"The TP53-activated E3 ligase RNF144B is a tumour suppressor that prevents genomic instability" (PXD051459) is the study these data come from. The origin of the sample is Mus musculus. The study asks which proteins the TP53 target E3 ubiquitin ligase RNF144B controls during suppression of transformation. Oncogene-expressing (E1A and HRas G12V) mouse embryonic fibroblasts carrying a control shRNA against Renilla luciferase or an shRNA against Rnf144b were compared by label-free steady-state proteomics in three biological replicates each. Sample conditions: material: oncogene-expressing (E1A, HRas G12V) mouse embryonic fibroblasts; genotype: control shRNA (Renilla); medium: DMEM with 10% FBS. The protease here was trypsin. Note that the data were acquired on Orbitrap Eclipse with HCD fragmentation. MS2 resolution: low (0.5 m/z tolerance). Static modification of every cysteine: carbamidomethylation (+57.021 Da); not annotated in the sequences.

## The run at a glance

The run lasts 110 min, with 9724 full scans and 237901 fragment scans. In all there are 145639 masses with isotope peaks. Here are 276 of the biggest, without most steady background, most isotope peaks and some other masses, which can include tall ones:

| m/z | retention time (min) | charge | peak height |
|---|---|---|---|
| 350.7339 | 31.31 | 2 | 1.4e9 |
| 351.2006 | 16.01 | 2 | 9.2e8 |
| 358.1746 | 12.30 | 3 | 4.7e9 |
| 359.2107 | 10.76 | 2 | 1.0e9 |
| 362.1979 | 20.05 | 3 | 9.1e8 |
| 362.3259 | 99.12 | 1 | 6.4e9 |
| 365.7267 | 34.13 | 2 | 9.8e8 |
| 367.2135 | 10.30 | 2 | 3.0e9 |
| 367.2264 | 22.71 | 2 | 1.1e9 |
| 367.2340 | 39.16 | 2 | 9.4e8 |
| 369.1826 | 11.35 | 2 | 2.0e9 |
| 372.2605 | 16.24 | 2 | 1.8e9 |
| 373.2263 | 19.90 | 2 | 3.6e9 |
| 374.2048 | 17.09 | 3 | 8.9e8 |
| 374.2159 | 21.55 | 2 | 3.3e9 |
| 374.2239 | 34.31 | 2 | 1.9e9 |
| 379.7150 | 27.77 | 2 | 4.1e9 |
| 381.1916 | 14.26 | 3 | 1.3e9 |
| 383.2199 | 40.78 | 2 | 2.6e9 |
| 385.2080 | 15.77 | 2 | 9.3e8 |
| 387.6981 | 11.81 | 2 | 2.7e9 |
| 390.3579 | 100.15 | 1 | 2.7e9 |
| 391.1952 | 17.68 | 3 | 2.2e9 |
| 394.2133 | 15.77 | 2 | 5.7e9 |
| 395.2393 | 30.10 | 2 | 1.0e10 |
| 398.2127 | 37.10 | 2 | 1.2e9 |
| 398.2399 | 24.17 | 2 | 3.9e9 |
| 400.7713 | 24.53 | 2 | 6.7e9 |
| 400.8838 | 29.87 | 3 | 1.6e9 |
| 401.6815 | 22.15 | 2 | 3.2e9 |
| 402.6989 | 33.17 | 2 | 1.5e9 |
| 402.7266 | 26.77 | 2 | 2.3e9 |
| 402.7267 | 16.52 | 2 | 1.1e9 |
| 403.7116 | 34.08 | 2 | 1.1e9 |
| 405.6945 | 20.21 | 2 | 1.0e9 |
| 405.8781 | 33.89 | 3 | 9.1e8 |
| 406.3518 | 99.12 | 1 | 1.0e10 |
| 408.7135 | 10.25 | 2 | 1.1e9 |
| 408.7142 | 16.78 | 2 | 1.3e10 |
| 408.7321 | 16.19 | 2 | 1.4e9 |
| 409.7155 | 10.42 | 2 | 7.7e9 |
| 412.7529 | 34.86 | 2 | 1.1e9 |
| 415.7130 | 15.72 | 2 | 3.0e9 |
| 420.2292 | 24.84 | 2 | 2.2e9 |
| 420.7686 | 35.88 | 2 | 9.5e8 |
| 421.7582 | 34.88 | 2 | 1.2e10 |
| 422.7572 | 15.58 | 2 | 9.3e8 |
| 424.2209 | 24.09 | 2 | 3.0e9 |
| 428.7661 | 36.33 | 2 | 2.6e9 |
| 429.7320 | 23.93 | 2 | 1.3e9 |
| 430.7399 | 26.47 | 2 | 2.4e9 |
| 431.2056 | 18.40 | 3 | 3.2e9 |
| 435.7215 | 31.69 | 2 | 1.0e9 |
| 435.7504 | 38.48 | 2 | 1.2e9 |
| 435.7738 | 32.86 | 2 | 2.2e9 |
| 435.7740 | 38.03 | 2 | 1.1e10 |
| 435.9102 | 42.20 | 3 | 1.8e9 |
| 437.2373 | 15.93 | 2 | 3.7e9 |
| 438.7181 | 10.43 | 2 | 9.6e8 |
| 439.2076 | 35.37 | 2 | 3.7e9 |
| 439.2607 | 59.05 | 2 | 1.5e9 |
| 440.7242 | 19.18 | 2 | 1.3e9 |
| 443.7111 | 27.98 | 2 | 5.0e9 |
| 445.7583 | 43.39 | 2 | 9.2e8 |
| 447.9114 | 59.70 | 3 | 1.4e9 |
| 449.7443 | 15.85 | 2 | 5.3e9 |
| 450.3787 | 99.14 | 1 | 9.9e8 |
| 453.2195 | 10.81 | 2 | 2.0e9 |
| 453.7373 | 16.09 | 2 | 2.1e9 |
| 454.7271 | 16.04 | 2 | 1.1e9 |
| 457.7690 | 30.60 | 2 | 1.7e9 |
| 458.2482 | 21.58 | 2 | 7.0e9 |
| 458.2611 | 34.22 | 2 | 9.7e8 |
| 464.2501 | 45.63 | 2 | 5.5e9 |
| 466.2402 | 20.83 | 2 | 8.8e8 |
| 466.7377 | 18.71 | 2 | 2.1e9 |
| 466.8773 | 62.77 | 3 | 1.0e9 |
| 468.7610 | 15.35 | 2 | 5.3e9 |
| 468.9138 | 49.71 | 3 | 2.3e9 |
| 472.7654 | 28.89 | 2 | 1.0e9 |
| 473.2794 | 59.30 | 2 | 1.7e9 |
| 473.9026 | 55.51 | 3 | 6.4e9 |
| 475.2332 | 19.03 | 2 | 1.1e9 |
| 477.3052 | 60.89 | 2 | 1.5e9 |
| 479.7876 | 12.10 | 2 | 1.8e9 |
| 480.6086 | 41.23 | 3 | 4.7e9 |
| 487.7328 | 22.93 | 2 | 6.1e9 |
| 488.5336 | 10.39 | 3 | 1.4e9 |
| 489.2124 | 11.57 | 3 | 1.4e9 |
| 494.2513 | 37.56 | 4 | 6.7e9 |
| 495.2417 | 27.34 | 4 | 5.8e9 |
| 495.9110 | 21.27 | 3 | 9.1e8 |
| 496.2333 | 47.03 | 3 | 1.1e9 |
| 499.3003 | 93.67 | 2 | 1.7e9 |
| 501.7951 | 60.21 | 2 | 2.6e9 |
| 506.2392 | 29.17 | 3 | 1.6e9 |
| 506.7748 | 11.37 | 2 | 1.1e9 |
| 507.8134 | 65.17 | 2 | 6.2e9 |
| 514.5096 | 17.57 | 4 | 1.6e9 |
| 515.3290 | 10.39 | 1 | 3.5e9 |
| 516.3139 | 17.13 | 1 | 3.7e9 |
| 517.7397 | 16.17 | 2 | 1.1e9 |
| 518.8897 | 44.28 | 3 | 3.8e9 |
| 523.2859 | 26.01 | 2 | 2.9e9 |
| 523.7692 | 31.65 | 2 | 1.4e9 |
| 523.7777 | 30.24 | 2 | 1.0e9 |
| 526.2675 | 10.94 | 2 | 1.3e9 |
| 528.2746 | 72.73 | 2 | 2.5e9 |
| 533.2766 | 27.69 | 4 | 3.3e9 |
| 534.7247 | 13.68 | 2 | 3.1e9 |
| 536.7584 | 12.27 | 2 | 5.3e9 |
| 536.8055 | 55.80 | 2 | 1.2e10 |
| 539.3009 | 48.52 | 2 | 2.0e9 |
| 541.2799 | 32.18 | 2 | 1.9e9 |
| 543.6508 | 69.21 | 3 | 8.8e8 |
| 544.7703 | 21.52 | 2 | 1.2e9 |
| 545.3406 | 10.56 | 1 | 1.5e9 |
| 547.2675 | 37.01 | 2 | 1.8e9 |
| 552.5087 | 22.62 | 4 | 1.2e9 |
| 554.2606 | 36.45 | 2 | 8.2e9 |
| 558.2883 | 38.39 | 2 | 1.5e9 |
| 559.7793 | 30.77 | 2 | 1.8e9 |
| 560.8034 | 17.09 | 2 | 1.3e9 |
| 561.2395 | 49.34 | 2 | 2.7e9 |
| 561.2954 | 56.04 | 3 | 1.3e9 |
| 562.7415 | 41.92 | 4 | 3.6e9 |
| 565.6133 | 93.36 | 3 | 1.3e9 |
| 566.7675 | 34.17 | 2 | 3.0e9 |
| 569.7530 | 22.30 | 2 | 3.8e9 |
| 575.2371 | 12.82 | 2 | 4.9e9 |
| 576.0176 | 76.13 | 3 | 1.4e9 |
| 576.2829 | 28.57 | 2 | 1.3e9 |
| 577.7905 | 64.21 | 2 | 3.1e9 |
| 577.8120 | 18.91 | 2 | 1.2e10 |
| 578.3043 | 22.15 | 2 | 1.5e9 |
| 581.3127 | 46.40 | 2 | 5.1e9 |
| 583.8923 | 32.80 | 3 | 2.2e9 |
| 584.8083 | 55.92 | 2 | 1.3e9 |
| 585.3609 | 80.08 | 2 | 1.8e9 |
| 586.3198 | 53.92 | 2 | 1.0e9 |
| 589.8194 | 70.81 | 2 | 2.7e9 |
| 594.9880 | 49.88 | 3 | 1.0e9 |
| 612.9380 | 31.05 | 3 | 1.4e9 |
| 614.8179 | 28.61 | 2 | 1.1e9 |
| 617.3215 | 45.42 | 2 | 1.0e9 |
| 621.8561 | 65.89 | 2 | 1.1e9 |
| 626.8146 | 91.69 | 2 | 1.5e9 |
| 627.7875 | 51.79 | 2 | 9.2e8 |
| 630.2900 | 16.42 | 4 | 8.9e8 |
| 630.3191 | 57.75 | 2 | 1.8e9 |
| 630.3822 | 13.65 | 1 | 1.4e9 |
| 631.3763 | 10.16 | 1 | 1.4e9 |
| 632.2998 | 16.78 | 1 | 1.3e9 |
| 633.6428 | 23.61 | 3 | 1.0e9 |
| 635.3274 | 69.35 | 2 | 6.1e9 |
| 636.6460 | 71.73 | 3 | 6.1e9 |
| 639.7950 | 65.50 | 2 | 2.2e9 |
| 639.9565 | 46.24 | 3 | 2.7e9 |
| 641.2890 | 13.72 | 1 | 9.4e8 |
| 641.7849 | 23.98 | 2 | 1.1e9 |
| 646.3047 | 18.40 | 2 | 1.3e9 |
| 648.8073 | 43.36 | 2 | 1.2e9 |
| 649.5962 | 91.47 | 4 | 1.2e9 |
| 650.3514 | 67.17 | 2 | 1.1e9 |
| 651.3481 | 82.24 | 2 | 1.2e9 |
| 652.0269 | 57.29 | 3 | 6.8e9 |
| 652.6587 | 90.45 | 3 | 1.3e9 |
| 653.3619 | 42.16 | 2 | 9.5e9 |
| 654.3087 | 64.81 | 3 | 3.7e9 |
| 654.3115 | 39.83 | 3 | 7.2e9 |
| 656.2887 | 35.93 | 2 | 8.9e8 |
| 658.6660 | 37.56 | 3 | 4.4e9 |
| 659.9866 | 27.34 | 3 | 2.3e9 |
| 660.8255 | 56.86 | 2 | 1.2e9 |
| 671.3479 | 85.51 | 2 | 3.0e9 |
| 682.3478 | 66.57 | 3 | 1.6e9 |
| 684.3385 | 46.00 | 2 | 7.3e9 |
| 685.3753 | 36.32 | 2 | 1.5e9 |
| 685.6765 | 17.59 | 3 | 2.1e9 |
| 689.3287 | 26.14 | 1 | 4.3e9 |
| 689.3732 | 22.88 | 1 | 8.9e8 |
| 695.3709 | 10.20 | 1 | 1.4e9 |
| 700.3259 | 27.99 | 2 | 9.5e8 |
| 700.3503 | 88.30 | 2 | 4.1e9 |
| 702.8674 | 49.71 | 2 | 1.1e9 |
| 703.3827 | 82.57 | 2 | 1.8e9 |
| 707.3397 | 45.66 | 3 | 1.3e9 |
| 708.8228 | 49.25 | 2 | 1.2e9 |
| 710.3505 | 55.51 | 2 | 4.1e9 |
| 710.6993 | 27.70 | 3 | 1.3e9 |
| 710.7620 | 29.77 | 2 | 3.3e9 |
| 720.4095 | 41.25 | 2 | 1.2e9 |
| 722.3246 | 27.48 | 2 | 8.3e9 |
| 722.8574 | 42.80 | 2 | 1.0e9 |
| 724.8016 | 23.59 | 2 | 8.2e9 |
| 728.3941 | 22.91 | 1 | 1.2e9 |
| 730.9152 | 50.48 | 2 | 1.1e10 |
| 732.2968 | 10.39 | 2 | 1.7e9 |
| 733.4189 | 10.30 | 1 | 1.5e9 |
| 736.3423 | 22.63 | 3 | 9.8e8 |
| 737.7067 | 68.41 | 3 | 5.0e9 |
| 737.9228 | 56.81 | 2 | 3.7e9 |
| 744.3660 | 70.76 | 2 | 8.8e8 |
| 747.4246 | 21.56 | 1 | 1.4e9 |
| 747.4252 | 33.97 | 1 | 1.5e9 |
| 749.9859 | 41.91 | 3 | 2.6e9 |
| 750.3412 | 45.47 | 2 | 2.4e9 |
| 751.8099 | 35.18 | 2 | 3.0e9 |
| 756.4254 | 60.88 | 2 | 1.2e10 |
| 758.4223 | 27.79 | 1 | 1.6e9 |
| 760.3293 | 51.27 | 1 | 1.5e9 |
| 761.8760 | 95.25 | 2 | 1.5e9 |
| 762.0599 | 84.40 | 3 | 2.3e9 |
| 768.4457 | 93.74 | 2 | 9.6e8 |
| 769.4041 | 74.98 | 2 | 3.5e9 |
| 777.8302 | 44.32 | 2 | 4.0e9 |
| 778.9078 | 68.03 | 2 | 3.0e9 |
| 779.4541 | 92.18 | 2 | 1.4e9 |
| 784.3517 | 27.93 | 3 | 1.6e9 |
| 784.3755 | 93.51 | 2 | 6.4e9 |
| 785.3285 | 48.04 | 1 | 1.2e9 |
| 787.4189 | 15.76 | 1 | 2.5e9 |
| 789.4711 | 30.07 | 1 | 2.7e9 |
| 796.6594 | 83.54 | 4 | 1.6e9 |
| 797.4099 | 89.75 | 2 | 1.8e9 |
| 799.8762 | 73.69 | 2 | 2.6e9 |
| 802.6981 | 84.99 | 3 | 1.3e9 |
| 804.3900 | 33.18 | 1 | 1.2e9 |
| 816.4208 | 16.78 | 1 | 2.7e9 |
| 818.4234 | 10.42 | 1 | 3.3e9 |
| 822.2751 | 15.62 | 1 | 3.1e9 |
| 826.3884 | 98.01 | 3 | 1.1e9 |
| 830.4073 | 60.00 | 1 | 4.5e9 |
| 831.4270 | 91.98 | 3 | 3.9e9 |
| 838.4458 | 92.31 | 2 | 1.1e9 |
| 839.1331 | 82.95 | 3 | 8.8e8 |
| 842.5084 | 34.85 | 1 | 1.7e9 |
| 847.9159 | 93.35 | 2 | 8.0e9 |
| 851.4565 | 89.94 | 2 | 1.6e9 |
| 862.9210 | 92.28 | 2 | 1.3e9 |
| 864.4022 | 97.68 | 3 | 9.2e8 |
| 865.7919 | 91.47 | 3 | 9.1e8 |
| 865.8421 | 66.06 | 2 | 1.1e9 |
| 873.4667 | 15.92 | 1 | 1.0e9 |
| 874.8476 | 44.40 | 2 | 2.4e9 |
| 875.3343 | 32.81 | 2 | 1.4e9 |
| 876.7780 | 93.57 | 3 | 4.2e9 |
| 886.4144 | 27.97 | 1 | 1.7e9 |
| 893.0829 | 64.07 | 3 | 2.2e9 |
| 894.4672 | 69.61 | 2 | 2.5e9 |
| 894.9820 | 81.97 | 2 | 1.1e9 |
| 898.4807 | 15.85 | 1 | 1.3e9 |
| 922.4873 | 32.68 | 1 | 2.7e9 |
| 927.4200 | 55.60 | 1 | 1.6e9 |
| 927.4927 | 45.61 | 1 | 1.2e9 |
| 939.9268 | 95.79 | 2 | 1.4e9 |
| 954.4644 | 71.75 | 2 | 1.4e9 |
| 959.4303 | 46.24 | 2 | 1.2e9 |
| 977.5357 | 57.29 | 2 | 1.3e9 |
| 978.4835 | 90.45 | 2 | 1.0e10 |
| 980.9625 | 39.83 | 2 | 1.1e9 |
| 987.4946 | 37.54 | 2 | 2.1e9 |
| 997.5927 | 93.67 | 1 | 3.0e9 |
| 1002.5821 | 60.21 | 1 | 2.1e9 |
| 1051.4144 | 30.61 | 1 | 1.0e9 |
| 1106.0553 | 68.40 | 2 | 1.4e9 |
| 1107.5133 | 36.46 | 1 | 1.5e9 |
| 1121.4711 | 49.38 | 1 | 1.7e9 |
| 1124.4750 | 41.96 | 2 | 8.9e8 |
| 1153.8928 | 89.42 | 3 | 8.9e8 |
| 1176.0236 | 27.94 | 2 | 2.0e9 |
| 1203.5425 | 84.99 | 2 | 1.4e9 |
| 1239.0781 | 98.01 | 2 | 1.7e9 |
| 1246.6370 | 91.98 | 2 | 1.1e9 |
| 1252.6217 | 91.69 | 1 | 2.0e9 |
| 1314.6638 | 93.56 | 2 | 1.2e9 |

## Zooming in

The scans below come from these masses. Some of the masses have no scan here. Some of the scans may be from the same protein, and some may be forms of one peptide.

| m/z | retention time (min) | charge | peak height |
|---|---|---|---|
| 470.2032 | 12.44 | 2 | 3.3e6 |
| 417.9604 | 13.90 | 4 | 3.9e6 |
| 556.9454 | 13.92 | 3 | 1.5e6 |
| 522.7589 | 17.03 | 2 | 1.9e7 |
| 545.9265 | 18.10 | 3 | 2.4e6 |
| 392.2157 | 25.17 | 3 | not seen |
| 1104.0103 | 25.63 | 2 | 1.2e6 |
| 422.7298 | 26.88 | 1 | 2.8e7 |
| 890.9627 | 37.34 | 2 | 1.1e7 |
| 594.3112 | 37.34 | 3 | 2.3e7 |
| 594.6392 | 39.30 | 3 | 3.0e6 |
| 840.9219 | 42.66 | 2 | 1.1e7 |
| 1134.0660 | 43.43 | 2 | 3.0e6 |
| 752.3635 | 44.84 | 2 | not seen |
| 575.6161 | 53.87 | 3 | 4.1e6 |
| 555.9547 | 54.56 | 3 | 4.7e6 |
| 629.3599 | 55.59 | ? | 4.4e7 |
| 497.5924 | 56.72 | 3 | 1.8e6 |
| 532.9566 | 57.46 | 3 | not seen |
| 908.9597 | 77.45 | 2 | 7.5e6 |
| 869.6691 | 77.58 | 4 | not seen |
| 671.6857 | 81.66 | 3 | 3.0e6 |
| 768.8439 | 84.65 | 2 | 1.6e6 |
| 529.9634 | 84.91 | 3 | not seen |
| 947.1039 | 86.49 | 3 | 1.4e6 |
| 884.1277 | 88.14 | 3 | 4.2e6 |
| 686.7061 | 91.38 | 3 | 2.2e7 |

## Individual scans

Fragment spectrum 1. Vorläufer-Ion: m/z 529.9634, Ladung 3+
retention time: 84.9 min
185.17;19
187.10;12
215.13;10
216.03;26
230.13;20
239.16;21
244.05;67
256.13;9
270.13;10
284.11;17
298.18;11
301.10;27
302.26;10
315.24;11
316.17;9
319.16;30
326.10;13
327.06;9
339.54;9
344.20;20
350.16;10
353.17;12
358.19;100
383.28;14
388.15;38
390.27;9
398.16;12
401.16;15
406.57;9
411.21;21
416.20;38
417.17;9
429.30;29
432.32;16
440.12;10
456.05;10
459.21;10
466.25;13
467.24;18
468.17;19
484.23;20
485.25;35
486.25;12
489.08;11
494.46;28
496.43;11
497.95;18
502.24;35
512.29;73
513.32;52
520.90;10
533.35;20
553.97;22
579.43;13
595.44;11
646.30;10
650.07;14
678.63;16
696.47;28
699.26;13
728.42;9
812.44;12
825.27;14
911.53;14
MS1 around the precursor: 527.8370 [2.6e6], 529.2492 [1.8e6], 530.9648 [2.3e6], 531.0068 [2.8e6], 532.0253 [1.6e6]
Peptide: LALPSPALEYTLGSR
Match probability: 0.99
Matched peaks: 185.17 b(2); 298.18 b(3); 319.16 y(3); 432.32 y(4); 533.35 y(5); 553.97 y(10)++; 579.43 b(6); 696.47 y(6)

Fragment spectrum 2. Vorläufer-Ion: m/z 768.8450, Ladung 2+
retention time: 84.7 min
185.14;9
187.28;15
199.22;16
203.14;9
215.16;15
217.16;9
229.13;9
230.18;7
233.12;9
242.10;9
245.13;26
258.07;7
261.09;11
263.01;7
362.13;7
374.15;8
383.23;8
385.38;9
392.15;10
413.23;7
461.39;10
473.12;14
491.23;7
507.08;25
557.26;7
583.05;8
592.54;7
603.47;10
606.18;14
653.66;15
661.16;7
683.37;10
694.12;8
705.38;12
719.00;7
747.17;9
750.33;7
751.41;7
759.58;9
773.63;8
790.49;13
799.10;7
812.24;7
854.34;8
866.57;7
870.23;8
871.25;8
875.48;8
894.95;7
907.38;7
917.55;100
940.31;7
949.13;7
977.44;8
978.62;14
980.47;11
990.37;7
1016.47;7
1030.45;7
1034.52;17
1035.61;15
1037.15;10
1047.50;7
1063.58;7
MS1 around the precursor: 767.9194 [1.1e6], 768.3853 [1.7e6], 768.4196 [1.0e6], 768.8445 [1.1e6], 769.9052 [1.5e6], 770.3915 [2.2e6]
Peptide: DEFDIPDLTDNSR
Match probability: 0.99
Matched peaks: 217.16 a(2); 245.13 b(2); 374.15 b(3)-H2O; 392.15 b(3); 491.23 y(4); 507.08 b(4) or y(9)-H2O++; 705.38 y(6); 917.55 y(8); 1030.45 y(9)

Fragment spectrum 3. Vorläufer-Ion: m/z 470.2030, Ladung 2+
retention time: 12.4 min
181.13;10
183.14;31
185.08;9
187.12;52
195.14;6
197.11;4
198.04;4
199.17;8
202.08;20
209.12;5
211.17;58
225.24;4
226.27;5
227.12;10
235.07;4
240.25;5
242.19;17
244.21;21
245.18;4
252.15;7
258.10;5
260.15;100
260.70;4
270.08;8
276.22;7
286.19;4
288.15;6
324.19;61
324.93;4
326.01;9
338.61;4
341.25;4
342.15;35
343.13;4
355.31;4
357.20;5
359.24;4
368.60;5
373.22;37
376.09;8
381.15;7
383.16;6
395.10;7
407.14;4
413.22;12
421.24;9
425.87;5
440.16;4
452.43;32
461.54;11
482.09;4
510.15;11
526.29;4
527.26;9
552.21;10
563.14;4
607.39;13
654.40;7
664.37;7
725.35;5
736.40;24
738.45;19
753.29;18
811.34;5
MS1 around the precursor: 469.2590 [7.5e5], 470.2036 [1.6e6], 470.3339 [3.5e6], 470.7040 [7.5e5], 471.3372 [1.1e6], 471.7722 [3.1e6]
Peptide: SNMGHPEPA
Match probability: 0.99
Matched peaks: 185.08 b(2)-NH3; 187.12 y(2); 202.08 b(2); 413.22 y(4); 461.54 prec-H2O++; 510.15 b(5)-NH3; 527.26 b(5); 607.39 y(6); 725.35 a(7); 738.45 y(7); 753.29 b(7)

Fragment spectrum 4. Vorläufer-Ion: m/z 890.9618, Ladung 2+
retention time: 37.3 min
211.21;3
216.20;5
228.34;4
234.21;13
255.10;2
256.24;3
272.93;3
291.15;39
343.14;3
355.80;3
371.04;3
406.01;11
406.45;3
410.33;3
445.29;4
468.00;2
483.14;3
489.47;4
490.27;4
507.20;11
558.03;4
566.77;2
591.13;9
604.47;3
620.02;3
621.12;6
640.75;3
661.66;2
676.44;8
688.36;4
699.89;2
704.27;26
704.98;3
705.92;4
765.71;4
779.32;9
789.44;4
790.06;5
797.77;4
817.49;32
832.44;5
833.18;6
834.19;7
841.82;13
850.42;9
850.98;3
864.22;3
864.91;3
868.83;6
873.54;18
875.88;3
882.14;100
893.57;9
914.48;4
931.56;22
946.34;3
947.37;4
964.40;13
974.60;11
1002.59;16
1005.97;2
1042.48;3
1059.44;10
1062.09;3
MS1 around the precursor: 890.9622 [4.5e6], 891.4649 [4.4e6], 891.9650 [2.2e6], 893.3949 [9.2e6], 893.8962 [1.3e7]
Peptide: RVYATILNAGTNTDGSK
Match probability: 0.99
Matched peaks: 216.20 y(2)-H2O; 234.21 y(2); 256.24 b(2); 291.15 y(3); 406.01 y(4); 507.20 y(5); 591.13 b(5); 621.12 y(6); 676.44 a(6); 704.27 b(6) or y(7)-H2O; 779.32 y(8); 789.44 a(7); 817.49 b(7); 832.44 y(9)-H2O; 850.42 y(9); 882.14 prec-H2O++; 914.48 b(8)-NH3; 931.56 b(8); 946.34 y(10)-H2O; 947.37 y(10)-NH3; 964.40 y(10); 974.60 a(9); 1002.59 b(9); 1042.48 b(10)-NH3; 1059.44 b(10) or y(11)-H2O

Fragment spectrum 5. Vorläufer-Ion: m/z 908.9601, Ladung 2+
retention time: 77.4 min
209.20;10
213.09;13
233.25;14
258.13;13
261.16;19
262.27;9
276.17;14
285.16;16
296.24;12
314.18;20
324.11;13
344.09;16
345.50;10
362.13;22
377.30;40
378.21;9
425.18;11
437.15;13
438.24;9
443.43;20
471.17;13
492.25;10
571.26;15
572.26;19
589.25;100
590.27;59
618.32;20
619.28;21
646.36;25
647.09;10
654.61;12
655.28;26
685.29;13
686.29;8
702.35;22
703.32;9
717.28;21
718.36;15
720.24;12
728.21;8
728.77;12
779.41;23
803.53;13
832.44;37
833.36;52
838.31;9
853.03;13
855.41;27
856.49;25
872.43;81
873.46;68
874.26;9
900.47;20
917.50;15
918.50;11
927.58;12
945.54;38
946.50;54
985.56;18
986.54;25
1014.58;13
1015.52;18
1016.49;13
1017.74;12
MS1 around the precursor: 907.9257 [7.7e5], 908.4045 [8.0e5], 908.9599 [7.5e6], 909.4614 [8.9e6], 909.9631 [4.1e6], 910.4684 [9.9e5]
Peptide: [-17.0265]-QLAEM[+15.9949]QATLRSLEAEK
Match probability: 0.65
Other possibilities: anything else [0.35]
Matched peaks: 258.13 y(2)-H2O; 276.17 y(2); 296.24 b(3); 425.18 b(4); 572.26 b(5); 589.25 y(5); 832.44 y(7); 855.41 b(8)-NH3; 872.43 b(8); 945.54 y(8); 985.56 b(9)

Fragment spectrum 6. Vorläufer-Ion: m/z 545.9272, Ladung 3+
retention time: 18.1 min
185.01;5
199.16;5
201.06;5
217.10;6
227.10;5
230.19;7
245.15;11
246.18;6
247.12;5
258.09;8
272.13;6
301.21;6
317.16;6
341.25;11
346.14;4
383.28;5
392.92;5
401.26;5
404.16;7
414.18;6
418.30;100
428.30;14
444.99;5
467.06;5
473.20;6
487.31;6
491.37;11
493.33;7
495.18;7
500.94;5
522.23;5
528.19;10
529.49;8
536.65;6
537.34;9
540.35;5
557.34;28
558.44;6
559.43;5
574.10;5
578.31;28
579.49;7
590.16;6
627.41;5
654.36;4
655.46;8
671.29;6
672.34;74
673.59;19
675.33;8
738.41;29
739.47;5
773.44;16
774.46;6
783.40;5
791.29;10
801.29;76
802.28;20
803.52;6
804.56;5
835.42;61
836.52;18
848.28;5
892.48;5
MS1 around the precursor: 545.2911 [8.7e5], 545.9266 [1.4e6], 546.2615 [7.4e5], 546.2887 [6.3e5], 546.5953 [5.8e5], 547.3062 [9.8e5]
Peptide: RALSEDEPCSSSAVK
Match probability: 0.99
Matched peaks: 317.16 y(3); 341.25 b(3); 401.26 b(7)++; 418.30 y(8)++; 428.30 b(4); 491.37 y(5); 557.34 b(5); 558.44 b(5) isotope; 578.31 y(6); 579.49 y(6) isotope; 654.36 b(6)-H2O; 672.34 b(6); 738.41 y(7); 739.47 y(7) isotope; 773.44 a(7); 783.40 b(7)-H2O; 801.29 b(7); 802.28 b(7) isotope; 835.42 y(8); 836.52 y(8) isotope

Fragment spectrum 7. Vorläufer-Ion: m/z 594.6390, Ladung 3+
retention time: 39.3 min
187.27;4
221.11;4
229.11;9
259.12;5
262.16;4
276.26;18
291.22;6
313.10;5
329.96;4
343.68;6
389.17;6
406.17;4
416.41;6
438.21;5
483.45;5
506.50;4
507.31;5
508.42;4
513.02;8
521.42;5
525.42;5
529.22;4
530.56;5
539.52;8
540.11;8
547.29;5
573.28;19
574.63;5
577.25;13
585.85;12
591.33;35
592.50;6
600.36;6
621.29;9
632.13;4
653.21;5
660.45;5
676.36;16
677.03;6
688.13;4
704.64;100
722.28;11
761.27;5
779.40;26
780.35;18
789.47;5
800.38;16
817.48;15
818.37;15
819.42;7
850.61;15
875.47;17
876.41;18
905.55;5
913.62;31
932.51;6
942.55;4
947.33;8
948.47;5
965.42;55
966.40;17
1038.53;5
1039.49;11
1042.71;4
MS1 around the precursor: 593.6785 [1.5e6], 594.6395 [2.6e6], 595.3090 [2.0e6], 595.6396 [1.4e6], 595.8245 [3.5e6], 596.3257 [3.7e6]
Compared with scan 4, the neutral mass is about 0.99 Da heavier. The peaks in common include that scan's b(5), b(7), y(3), y(4), y(5), y(6) and y(8).
Peptide: RVYATILN[+0.9840]AGTNTDGSK
Match probability: 0.99
Matched peaks: 291.22 y(3); 389.17 y(4)-NH3; 406.17 y(4); 483.45 y(10)++; 507.31 y(5); 540.11 y(11)++; 573.28 b(5)-H2O; 591.33 b(5); 592.50 b(5) isotope; 621.29 y(6); 722.28 y(7); 779.40 y(8); 789.47 a(7); 800.38 b(7)-NH3; 817.48 b(7); 932.51 b(8); 965.42 y(10); 966.40 y(10) isotope

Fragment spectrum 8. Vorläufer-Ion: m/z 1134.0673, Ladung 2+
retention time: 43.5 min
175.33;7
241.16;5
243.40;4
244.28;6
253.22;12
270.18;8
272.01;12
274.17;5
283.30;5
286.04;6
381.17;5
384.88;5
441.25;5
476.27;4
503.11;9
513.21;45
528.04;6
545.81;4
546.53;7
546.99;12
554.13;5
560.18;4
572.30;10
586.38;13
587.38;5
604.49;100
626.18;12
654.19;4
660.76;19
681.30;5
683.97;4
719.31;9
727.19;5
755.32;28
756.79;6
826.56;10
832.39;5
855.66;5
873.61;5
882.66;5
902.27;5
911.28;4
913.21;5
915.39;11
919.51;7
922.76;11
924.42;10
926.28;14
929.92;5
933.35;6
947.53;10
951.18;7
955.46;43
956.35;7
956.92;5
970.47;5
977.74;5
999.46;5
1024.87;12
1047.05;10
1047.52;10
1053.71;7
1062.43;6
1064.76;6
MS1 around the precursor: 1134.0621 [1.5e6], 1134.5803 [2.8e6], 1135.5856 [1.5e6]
Peptide: LRQDLEAEHVEVEDTTLNR
Match probability: 0.99
Matched peaks: 253.22 b(2)-NH3; 270.18 b(2); 272.01 y(2)-NH3; 381.17 b(3)-NH3; 503.11 y(4); 513.21 b(4); 546.99 b(9)++; 586.38 y(5)-H2O; 587.38 y(5)-H2O isotope; 604.49 y(5); 626.18 b(5); 660.76 b(11)++; 719.31 y(6); 755.32 b(6); 826.56 b(7); 947.53 y(8); 955.46 b(8); 956.35 b(8) isotope; 999.46 y(17)++; 1047.05 b(18)++

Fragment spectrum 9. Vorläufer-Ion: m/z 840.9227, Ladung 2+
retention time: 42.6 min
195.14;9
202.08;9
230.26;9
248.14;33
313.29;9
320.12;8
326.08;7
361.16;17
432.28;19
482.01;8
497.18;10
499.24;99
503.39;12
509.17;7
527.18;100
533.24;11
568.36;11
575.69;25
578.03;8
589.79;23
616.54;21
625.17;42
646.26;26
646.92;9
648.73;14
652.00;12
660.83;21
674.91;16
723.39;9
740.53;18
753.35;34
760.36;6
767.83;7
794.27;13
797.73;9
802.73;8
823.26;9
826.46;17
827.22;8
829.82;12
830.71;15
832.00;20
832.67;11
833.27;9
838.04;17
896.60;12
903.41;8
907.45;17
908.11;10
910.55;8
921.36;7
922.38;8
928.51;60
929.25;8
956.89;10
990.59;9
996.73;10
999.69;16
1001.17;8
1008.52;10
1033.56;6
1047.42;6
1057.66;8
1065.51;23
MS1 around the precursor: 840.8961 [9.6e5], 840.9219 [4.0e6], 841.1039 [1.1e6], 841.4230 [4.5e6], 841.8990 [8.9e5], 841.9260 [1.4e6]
Against scan 3, the neutral mass is about 741.44 Da heavier. The peaks in common include that scan's b(2), b(5) and b(7). Shifted by that mass: scan 3's y(2) to 928.51 (y(10) here).
Peptide: SNMGHPEPASGLAALTK
Match probability: 0.99
Matched peaks: 202.08 b(2); 248.14 y(2); 361.16 y(3); 432.28 y(4); 499.24 a(5); 503.39 y(5); 509.17 b(5)-H2O; 527.18 b(5); 578.03 y(12)++; 616.54 y(6); 625.17 b(13)++; 674.91 y(14)++; 740.53 y(15)++; 753.35 b(7); 760.36 y(8); 767.83 b(16)++; 832.00 prec-H2O++; 833.27 b(8)-NH3; 903.41 b(9)-H2O; 910.55 y(10)-H2O; 921.36 b(9); 928.51 y(10); 1008.52 b(10); 1047.42 b(11)-H2O; 1057.66 y(11); 1065.51 b(11)

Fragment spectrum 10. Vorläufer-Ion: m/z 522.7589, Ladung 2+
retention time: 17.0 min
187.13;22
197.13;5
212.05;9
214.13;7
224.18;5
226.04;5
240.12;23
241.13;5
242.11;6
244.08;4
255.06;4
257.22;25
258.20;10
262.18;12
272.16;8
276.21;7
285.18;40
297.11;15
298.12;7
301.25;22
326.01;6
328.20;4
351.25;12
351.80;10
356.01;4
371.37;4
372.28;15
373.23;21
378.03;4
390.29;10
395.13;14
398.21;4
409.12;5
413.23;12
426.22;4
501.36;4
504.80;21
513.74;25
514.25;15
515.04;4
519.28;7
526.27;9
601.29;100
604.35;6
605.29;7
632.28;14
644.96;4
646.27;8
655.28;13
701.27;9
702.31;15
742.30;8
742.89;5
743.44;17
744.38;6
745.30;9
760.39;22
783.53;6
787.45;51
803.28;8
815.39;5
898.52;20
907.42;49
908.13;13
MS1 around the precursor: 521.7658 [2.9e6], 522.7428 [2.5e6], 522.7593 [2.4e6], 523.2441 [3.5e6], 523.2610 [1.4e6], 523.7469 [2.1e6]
Peptide: HFQLEQDK
Match probability: 0.99
Matched peaks: 244.08 y(2)-H2O; 257.22 a(2); 262.18 y(2); 285.18 b(2); 373.23 y(3)-NH3; 390.29 y(3); 395.13 b(3)-H2O; 413.23 b(3); 513.74 prec-H2O++; 519.28 y(4); 526.27 b(4); 632.28 y(5); 655.28 b(5); 760.39 y(6); 783.53 b(6); 898.52 b(7); 907.42 y(7)

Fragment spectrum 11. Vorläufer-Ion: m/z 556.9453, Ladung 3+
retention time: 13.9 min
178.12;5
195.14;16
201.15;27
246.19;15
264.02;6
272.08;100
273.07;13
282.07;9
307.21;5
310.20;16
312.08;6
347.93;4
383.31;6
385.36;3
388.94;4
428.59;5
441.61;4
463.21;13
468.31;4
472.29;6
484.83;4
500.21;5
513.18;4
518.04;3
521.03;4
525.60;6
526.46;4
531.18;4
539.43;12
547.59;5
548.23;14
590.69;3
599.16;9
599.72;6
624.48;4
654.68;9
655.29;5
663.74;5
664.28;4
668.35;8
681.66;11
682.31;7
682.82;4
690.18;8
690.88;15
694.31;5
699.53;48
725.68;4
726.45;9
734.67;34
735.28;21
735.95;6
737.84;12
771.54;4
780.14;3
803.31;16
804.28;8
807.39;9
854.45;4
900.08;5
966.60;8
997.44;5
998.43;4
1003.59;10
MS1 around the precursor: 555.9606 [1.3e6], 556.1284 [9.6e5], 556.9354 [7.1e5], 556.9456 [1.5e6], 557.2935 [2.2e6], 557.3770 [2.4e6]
Peptide: GHSLGTASSHPHIDPR
Match probability: 0.90
Matched peaks: 195.14 b(2); 272.08 y(2); 282.07 b(3); 468.31 b(10)++; 500.21 y(4); 624.48 b(7); 694.31 y(13)++; 699.53 b(14)++; 734.67 y(6); 737.84 y(14)++; 854.45 y(7)-NH3

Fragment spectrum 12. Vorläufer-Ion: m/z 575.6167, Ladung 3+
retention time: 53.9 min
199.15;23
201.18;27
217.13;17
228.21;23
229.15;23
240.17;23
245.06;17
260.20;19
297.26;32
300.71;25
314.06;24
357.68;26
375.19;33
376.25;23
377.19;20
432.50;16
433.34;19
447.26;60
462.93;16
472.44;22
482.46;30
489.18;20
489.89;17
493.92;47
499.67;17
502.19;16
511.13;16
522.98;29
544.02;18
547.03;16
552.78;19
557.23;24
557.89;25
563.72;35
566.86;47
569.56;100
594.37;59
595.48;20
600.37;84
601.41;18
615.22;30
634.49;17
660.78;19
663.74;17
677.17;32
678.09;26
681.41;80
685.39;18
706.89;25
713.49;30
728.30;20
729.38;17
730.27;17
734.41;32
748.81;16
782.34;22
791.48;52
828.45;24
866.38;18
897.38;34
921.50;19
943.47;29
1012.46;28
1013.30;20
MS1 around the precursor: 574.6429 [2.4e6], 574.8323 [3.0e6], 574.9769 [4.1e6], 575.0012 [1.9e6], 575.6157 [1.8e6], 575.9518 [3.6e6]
Peptide: ARFPQLDDTSFANSR
Match probability: 0.99
Matched peaks: 228.21 b(2); 300.71 b(5)++; 375.19 b(3); 376.25 y(3); 447.26 y(4); 472.44 b(8)++ or b(4); 522.98 b(9)++; 563.72 y(10)++; 569.56 prec-H2O+++; 594.37 y(5); 595.48 y(5) isotope; 600.37 b(5); 601.41 b(5) isotope; 681.41 y(6); 685.39 a(6); 713.49 b(6); 782.34 y(7); 828.45 b(7); 897.38 y(8); 943.47 b(8); 1012.46 y(9); 1013.30 y(9) isotope

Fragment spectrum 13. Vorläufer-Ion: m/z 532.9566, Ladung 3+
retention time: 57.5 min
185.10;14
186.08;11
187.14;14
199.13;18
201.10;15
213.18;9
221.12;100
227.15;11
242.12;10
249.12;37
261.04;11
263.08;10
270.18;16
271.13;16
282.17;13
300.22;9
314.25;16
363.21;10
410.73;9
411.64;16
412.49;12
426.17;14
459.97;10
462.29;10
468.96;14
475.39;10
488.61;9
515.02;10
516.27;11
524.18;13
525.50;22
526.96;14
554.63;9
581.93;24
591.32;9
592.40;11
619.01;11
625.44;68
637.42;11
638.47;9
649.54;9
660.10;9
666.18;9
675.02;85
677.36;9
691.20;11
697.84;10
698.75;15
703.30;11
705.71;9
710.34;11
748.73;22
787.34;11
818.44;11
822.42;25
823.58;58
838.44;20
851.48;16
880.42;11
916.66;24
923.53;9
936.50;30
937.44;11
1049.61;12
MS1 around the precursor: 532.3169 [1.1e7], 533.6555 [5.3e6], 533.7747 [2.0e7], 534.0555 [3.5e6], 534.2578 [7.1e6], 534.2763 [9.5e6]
Peptide: TFVSLLICEHHLK
Match probability: 0.95
Matched peaks: 221.12 a(2); 249.12 b(2); 468.96 y(7)++; 516.27 y(4)-H2O or y(8)-H2O++; 525.50 y(8)++; 581.93 y(9)++; 625.44 y(10)++; 675.02 y(11)++; 748.73 y(12)++; 823.58 y(6); 936.50 y(7); 937.44 y(7) isotope; 1049.61 y(8)

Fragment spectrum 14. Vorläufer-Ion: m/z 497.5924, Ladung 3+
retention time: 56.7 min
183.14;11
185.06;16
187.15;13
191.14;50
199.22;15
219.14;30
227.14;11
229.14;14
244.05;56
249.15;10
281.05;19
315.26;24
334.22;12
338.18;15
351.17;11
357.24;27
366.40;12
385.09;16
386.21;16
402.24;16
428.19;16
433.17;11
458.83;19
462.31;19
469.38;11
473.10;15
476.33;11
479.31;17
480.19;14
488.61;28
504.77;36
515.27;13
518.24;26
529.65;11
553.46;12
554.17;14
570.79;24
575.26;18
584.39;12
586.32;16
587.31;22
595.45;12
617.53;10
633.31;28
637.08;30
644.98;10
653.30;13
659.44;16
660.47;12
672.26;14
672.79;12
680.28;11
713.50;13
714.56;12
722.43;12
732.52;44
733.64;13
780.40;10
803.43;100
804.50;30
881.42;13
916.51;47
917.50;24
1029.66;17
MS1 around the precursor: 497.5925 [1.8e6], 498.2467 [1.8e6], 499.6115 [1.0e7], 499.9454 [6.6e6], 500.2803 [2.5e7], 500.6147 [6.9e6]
Peptide: FADQLIAVDHYAK
Match probability: 0.99
Matched peaks: 191.14 a(2); 219.14 b(2); 334.22 b(3); 402.24 y(7)++; 458.83 y(8)++; 462.31 b(4); 515.27 y(9)++; 518.24 y(4); 575.26 b(5); 633.31 y(5); 637.08 y(11)++; 672.79 b(12)++ or y(12)++; 732.52 y(6); 733.64 y(6) isotope; 803.43 y(7); 804.50 y(7) isotope; 916.51 y(8); 917.50 y(8) isotope; 1029.66 y(9)

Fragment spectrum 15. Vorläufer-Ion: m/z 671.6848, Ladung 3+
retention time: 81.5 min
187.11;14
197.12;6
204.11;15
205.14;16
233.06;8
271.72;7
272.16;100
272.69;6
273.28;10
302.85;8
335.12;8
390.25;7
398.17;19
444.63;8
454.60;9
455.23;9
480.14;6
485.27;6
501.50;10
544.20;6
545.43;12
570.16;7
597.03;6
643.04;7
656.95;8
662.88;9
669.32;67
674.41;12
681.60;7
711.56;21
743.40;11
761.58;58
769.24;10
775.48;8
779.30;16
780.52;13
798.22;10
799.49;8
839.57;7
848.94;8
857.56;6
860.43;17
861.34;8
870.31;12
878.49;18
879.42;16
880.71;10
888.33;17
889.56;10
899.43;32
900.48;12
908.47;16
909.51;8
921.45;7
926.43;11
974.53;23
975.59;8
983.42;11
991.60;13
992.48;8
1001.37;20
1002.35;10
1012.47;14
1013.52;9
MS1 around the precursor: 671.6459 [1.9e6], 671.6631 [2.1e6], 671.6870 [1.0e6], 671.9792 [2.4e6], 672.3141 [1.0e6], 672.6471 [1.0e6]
Peptide: LPQQMLQSLNVSEELQR
Match probability: 0.99
Matched peaks: 545.43 y(4); 643.04 y(11)-H2O++; 674.41 y(5); 711.56 b(6); 743.40 y(6)-H2O; 761.58 y(6); 799.49 b(14)++; 839.57 b(7); 860.43 y(7); 861.34 y(7) isotope; 926.43 b(8); 974.53 y(8); 975.59 y(8) isotope

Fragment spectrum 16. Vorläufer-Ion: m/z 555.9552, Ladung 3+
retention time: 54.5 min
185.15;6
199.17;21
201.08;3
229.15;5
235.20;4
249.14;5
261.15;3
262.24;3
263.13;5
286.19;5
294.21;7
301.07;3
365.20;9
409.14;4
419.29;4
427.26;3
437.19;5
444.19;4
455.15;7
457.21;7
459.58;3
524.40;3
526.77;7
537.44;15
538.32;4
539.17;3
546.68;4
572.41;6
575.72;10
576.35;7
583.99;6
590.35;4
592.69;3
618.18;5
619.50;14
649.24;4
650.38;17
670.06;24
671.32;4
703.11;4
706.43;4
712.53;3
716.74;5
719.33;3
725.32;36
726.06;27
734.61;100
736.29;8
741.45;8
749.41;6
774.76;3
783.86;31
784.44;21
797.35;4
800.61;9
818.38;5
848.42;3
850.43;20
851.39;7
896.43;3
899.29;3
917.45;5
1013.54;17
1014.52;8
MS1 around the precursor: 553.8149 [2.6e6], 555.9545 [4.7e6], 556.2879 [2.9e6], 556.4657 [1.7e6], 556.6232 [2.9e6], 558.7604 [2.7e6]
Peptide: VVETSHYTVLGDAFK
Match probability: 0.99
Matched peaks: 199.17 b(2); 294.21 y(2); 365.20 y(3); 537.44 y(5); 538.32 y(5) isotope; 575.72 y(10)++; 619.50 y(11)++; 650.38 y(6); 670.06 y(12)++; 725.32 y(13)-H2O++; 734.61 y(13)++; 749.41 y(7); 783.86 y(14)++; 850.43 y(8); 851.39 y(8) isotope; 917.45 b(8); 1013.54 y(9); 1014.52 y(9) isotope

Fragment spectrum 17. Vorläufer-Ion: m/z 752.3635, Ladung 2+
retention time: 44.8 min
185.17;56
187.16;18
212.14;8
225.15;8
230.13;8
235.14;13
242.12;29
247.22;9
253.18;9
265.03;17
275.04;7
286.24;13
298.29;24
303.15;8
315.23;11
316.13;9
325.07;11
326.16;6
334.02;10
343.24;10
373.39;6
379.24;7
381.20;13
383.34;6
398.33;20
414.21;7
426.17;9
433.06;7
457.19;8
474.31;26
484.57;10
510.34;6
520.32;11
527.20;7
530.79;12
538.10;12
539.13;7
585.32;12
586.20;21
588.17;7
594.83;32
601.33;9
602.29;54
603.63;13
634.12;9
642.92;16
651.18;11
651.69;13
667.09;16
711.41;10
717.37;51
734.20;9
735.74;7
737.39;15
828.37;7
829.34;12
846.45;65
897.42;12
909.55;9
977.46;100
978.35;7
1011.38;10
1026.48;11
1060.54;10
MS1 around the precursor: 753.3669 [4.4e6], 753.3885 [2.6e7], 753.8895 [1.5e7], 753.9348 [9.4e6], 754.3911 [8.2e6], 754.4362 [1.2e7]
Peptide: ALLQTMEDQGNQR
Match probability: 0.99
Matched peaks: 185.17 b(2); 298.29 b(3); 303.15 y(2); 398.33 a(4); 426.17 b(4); 457.19 y(4)-NH3; 474.31 y(4); 510.34 b(5)-NH3; 585.32 y(5)-NH3; 594.83 y(10)-H2O++; 602.29 y(5); 717.37 y(6); 828.37 y(7)-H2O; 829.34 y(7)-NH3; 846.45 y(7); 977.46 y(8); 978.35 y(8) isotope; 1060.54 y(9)-H2O

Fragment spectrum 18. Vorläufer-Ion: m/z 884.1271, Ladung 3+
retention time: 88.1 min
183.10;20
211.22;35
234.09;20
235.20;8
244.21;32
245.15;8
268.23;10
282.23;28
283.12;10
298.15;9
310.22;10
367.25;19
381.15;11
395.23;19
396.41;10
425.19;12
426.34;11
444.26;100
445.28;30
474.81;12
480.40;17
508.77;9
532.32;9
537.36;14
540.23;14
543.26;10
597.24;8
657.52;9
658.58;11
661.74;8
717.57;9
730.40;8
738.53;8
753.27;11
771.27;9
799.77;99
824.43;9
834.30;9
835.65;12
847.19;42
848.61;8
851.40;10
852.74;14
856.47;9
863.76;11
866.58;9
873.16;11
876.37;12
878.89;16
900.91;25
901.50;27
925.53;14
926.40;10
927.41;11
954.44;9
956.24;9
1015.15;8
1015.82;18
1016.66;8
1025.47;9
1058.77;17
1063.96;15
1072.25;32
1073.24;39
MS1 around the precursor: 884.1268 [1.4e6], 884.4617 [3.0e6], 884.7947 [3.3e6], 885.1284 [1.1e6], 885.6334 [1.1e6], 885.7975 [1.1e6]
Peptide: IPALLNTQPMLQLEYTATDRHPQ
Match probability: 0.99
Matched peaks: 211.22 b(2); 244.21 y(2); 282.23 b(3); 381.15 y(3); 444.26 y(11)+++; 480.40 a(5); 537.36 y(4); 597.24 b(11)++; 717.57 b(13)++; 824.43 y(7); 863.76 b(15)++; 925.53 y(8); 926.40 y(8) isotope; 1015.15 y(17)++; 1072.25 y(18)++

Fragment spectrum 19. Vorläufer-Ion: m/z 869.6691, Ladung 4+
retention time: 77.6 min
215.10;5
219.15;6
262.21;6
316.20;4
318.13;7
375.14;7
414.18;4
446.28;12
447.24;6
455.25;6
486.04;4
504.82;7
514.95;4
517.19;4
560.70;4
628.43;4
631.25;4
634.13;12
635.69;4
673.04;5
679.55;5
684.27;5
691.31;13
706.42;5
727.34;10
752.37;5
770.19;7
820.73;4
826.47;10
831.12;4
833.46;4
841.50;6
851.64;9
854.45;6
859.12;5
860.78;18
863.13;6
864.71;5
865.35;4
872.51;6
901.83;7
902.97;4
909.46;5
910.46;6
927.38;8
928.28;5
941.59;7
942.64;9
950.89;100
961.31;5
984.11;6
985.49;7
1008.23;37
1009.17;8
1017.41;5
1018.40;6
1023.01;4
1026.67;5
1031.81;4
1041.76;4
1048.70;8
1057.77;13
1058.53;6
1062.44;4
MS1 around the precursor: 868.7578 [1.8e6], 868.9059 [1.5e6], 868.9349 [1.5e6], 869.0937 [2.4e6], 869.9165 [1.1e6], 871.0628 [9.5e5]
Peptide: VPSSCPVVTVDGYVDPSGGDRFCLGQLSNVHR selected as M+1
Match probability: 0.90
Matched peaks: 634.13 y(17)+++; 727.34 b(7); 826.47 b(8); 910.46 y(8); 927.38 b(9); 928.28 b(9) isotope; 950.89 y(17)++; 1008.23 y(18)++; 1057.77 y(19)++

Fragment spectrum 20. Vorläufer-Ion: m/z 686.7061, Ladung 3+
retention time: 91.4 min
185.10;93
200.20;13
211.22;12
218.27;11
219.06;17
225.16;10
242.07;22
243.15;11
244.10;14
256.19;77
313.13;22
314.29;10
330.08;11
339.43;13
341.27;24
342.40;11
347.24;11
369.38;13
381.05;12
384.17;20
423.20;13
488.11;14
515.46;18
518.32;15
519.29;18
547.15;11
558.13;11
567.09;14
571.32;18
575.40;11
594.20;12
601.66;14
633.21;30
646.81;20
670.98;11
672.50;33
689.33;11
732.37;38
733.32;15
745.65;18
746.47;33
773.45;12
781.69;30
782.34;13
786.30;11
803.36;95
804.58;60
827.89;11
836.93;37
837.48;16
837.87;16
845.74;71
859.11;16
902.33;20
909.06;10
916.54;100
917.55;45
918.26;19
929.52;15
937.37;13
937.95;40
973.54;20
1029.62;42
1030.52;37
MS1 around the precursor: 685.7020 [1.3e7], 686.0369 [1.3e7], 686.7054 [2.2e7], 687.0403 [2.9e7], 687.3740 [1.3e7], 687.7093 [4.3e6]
Relative to scan 14, this peptide measures about 567.34 Da heavier. The peaks in common include scan 14's y(4), y(5), y(6), y(7), y(8) and y(9).
Peptide: IAALQAFADQLIAVDHYAK
Match probability: 0.99
Matched peaks: 185.10 b(2); 200.20 y(2)-H2O; 218.27 y(2); 256.19 b(3); 341.27 a(4); 369.38 b(4); 515.46 y(9)++ or b(10)++; 518.32 y(4); 633.21 y(5); 672.50 y(12)++; 732.37 y(6); 733.32 y(6) isotope; 781.69 y(14)++; 803.36 y(7); 845.74 y(15)++; 902.33 y(16)++; 916.54 y(8); 917.55 y(8) isotope; 937.95 y(17)++; 1029.62 y(9)

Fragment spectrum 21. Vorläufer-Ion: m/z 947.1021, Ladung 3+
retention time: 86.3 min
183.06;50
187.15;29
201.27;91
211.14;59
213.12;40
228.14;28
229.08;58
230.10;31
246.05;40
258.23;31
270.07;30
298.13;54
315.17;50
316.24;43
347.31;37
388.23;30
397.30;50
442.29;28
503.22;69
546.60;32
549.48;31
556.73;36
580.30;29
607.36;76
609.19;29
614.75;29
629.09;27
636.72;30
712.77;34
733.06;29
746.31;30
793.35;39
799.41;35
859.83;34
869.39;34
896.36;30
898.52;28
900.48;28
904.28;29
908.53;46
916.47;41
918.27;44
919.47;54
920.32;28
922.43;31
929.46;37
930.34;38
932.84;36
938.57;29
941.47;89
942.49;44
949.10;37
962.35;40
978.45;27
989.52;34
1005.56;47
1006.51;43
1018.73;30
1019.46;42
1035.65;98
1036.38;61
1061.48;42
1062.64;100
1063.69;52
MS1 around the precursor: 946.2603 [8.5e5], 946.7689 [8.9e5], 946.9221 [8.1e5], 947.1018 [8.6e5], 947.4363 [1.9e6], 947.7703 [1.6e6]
Peptide: EVSVQFLNRDDDDEDGPDADFLTVK
Match probability: 0.90
Matched peaks: 201.27 a(2); 228.14 y(2)-H2O; 229.08 b(2); 246.05 y(2); 347.31 y(3); 442.29 y(4)-H2O; 607.36 y(5); 793.35 y(7); 900.48 b(8)-NH3; 904.28 y(24)+++; 908.53 y(8); 918.27 b(16)++; 941.47 prec-H2O+++; 962.35 y(17)++; 1005.56 y(9); 1018.73 y(18)++; 1062.64 y(10); 1063.69 y(10) isotope

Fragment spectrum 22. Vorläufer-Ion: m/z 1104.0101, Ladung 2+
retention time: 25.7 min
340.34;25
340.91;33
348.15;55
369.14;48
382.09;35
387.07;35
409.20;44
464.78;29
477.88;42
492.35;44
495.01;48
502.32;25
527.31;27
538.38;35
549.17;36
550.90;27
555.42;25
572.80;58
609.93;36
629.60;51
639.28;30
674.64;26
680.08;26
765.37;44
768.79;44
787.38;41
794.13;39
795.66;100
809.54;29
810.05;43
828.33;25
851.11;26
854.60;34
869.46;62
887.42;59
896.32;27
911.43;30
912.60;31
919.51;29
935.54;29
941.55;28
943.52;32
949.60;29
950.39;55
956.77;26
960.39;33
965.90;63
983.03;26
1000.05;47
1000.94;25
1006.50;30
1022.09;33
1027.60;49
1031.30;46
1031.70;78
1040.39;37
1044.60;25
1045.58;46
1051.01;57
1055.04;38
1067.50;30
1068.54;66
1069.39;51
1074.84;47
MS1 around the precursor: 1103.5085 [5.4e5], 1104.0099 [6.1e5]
Peptide: AGGGGSNATTLSHPGFGTSGGSSNK selected as M+1
Match probability: 0.40
Other possibilities: anything else [0.60]
Matched peaks: 348.15 y(3); 369.14 b(6)-H2O; 387.07 b(6); 492.35 y(5); 549.17 y(6); 555.42 b(8)-NH3; 869.46 b(11)-H2O; 887.42 b(11); 941.55 y(10)

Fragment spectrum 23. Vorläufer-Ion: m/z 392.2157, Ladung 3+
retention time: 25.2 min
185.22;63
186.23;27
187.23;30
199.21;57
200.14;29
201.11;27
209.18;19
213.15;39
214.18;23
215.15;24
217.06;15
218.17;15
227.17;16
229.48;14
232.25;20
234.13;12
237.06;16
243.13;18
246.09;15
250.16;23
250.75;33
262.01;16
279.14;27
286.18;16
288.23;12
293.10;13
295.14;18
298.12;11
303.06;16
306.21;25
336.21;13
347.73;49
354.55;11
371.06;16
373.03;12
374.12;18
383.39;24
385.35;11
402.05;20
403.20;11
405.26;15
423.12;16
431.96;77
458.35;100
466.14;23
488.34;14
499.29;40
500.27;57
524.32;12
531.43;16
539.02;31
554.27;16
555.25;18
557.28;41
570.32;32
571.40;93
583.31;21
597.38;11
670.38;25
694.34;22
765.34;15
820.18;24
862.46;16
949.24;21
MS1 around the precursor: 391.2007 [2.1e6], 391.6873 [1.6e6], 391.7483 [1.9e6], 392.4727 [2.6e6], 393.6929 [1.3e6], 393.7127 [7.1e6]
Peptide: GAALPAHVPEGR
Match probability: 0.99
Matched peaks: 215.15 y(2)-NH3; 232.25 y(2); 295.14 b(4)-H2O; 347.73 y(6)++; 383.39 y(7)++; 431.96 y(8)++; 458.35 y(4); 488.34 y(9)++; 557.28 y(5); 694.34 y(6); 765.34 y(7); 862.46 y(8)

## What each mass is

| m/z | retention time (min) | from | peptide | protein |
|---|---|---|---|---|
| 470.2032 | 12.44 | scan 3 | SNMGHPEPA | Fasn |
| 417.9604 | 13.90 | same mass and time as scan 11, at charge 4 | GHSLGTASSHPHIDPR | Vcpip1 |
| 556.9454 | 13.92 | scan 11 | GHSLGTASSHPHIDPR | Vcpip1 |
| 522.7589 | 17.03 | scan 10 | HFQLEQDK | Fasn |
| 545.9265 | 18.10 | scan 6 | RALSEDEPCSSSAVK | Uhrf1 |
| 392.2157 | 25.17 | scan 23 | GAALPAHVPEGR | Mtrr |
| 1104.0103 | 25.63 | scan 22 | AGGGGSNATTLSHPGFGTSGGSSNK selected as M+1 (only a guess) | Brd2, if the peptide is right |
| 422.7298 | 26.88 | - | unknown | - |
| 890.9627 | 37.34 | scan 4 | RVYATILNAGTNTDGSK | Fasn |
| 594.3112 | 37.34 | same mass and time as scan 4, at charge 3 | RVYATILNAGTNTDGSK | Fasn |
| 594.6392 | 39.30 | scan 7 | RVYATILN[+0.9840]AGTNTDGSK | Fasn |
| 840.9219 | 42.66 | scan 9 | SNMGHPEPASGLAALTK | Fasn |
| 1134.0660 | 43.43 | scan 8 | LRQDLEAEHVEVEDTTLNR | Bola2 |
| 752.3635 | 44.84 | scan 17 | ALLQTMEDQGNQR | Ipo5 |
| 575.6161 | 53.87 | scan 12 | ARFPQLDDTSFANSR | Fasn |
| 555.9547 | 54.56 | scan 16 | VVETSHYTVLGDAFK | Rigi |
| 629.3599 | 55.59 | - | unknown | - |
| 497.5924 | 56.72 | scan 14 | FADQLIAVDHYAK | Sptan1 |
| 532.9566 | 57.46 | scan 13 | TFVSLLICEHHLK | Rigi |
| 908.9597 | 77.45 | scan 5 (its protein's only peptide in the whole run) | [-17.0265]-QLAEM[+15.9949]QATLRSLEAEK (uncertain) | Cep83, if the peptide is right (rests on one peptide) |
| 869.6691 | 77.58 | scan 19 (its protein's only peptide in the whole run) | VPSSCPVVTVDGYVDPSGGDRFCLGQLSNVHR selected as M+1 | Smad4 (rests on one peptide) |
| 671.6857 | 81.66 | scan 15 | LPQQMLQSLNVSEELQR | Cul7 |
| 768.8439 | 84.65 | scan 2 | DEFDIPDLTDNSR | Cdc42bpg |
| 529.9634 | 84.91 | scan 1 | LALPSPALEYTLGSR | Irf2bp1 |
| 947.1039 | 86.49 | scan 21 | EVSVQFLNRDDDDEDGPDADFLTVK | Ddx10 |
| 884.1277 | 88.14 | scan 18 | IPALLNTQPMLQLEYTATDRHPQ | Fasn |
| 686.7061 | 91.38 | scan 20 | IAALQAFADQLIAVDHYAK | Sptan1 |

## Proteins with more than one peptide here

- Scans 3, 4, 7, 9, 10, 12 and 18: 6 peptides of Fatty acid synthase (Fasn, P19096). These scans cover residues 241-257, 327-343, 1251-1273, 1509-1516 and 1703-1717 of its 2504 residues.
- Scans 13 and 16: 2 peptides of Antiviral innate immune response receptor RIG-I (Rigi, Q6Q899). These scans cover residues 272-284 and 826-840 of its 926 residues.
- Scans 14 and 20: 2 peptides of Spectrin alpha chain, non-erythrocytic 1 (Sptan1, P16546). These scans cover residues 1501-1519 of its 2472 residues.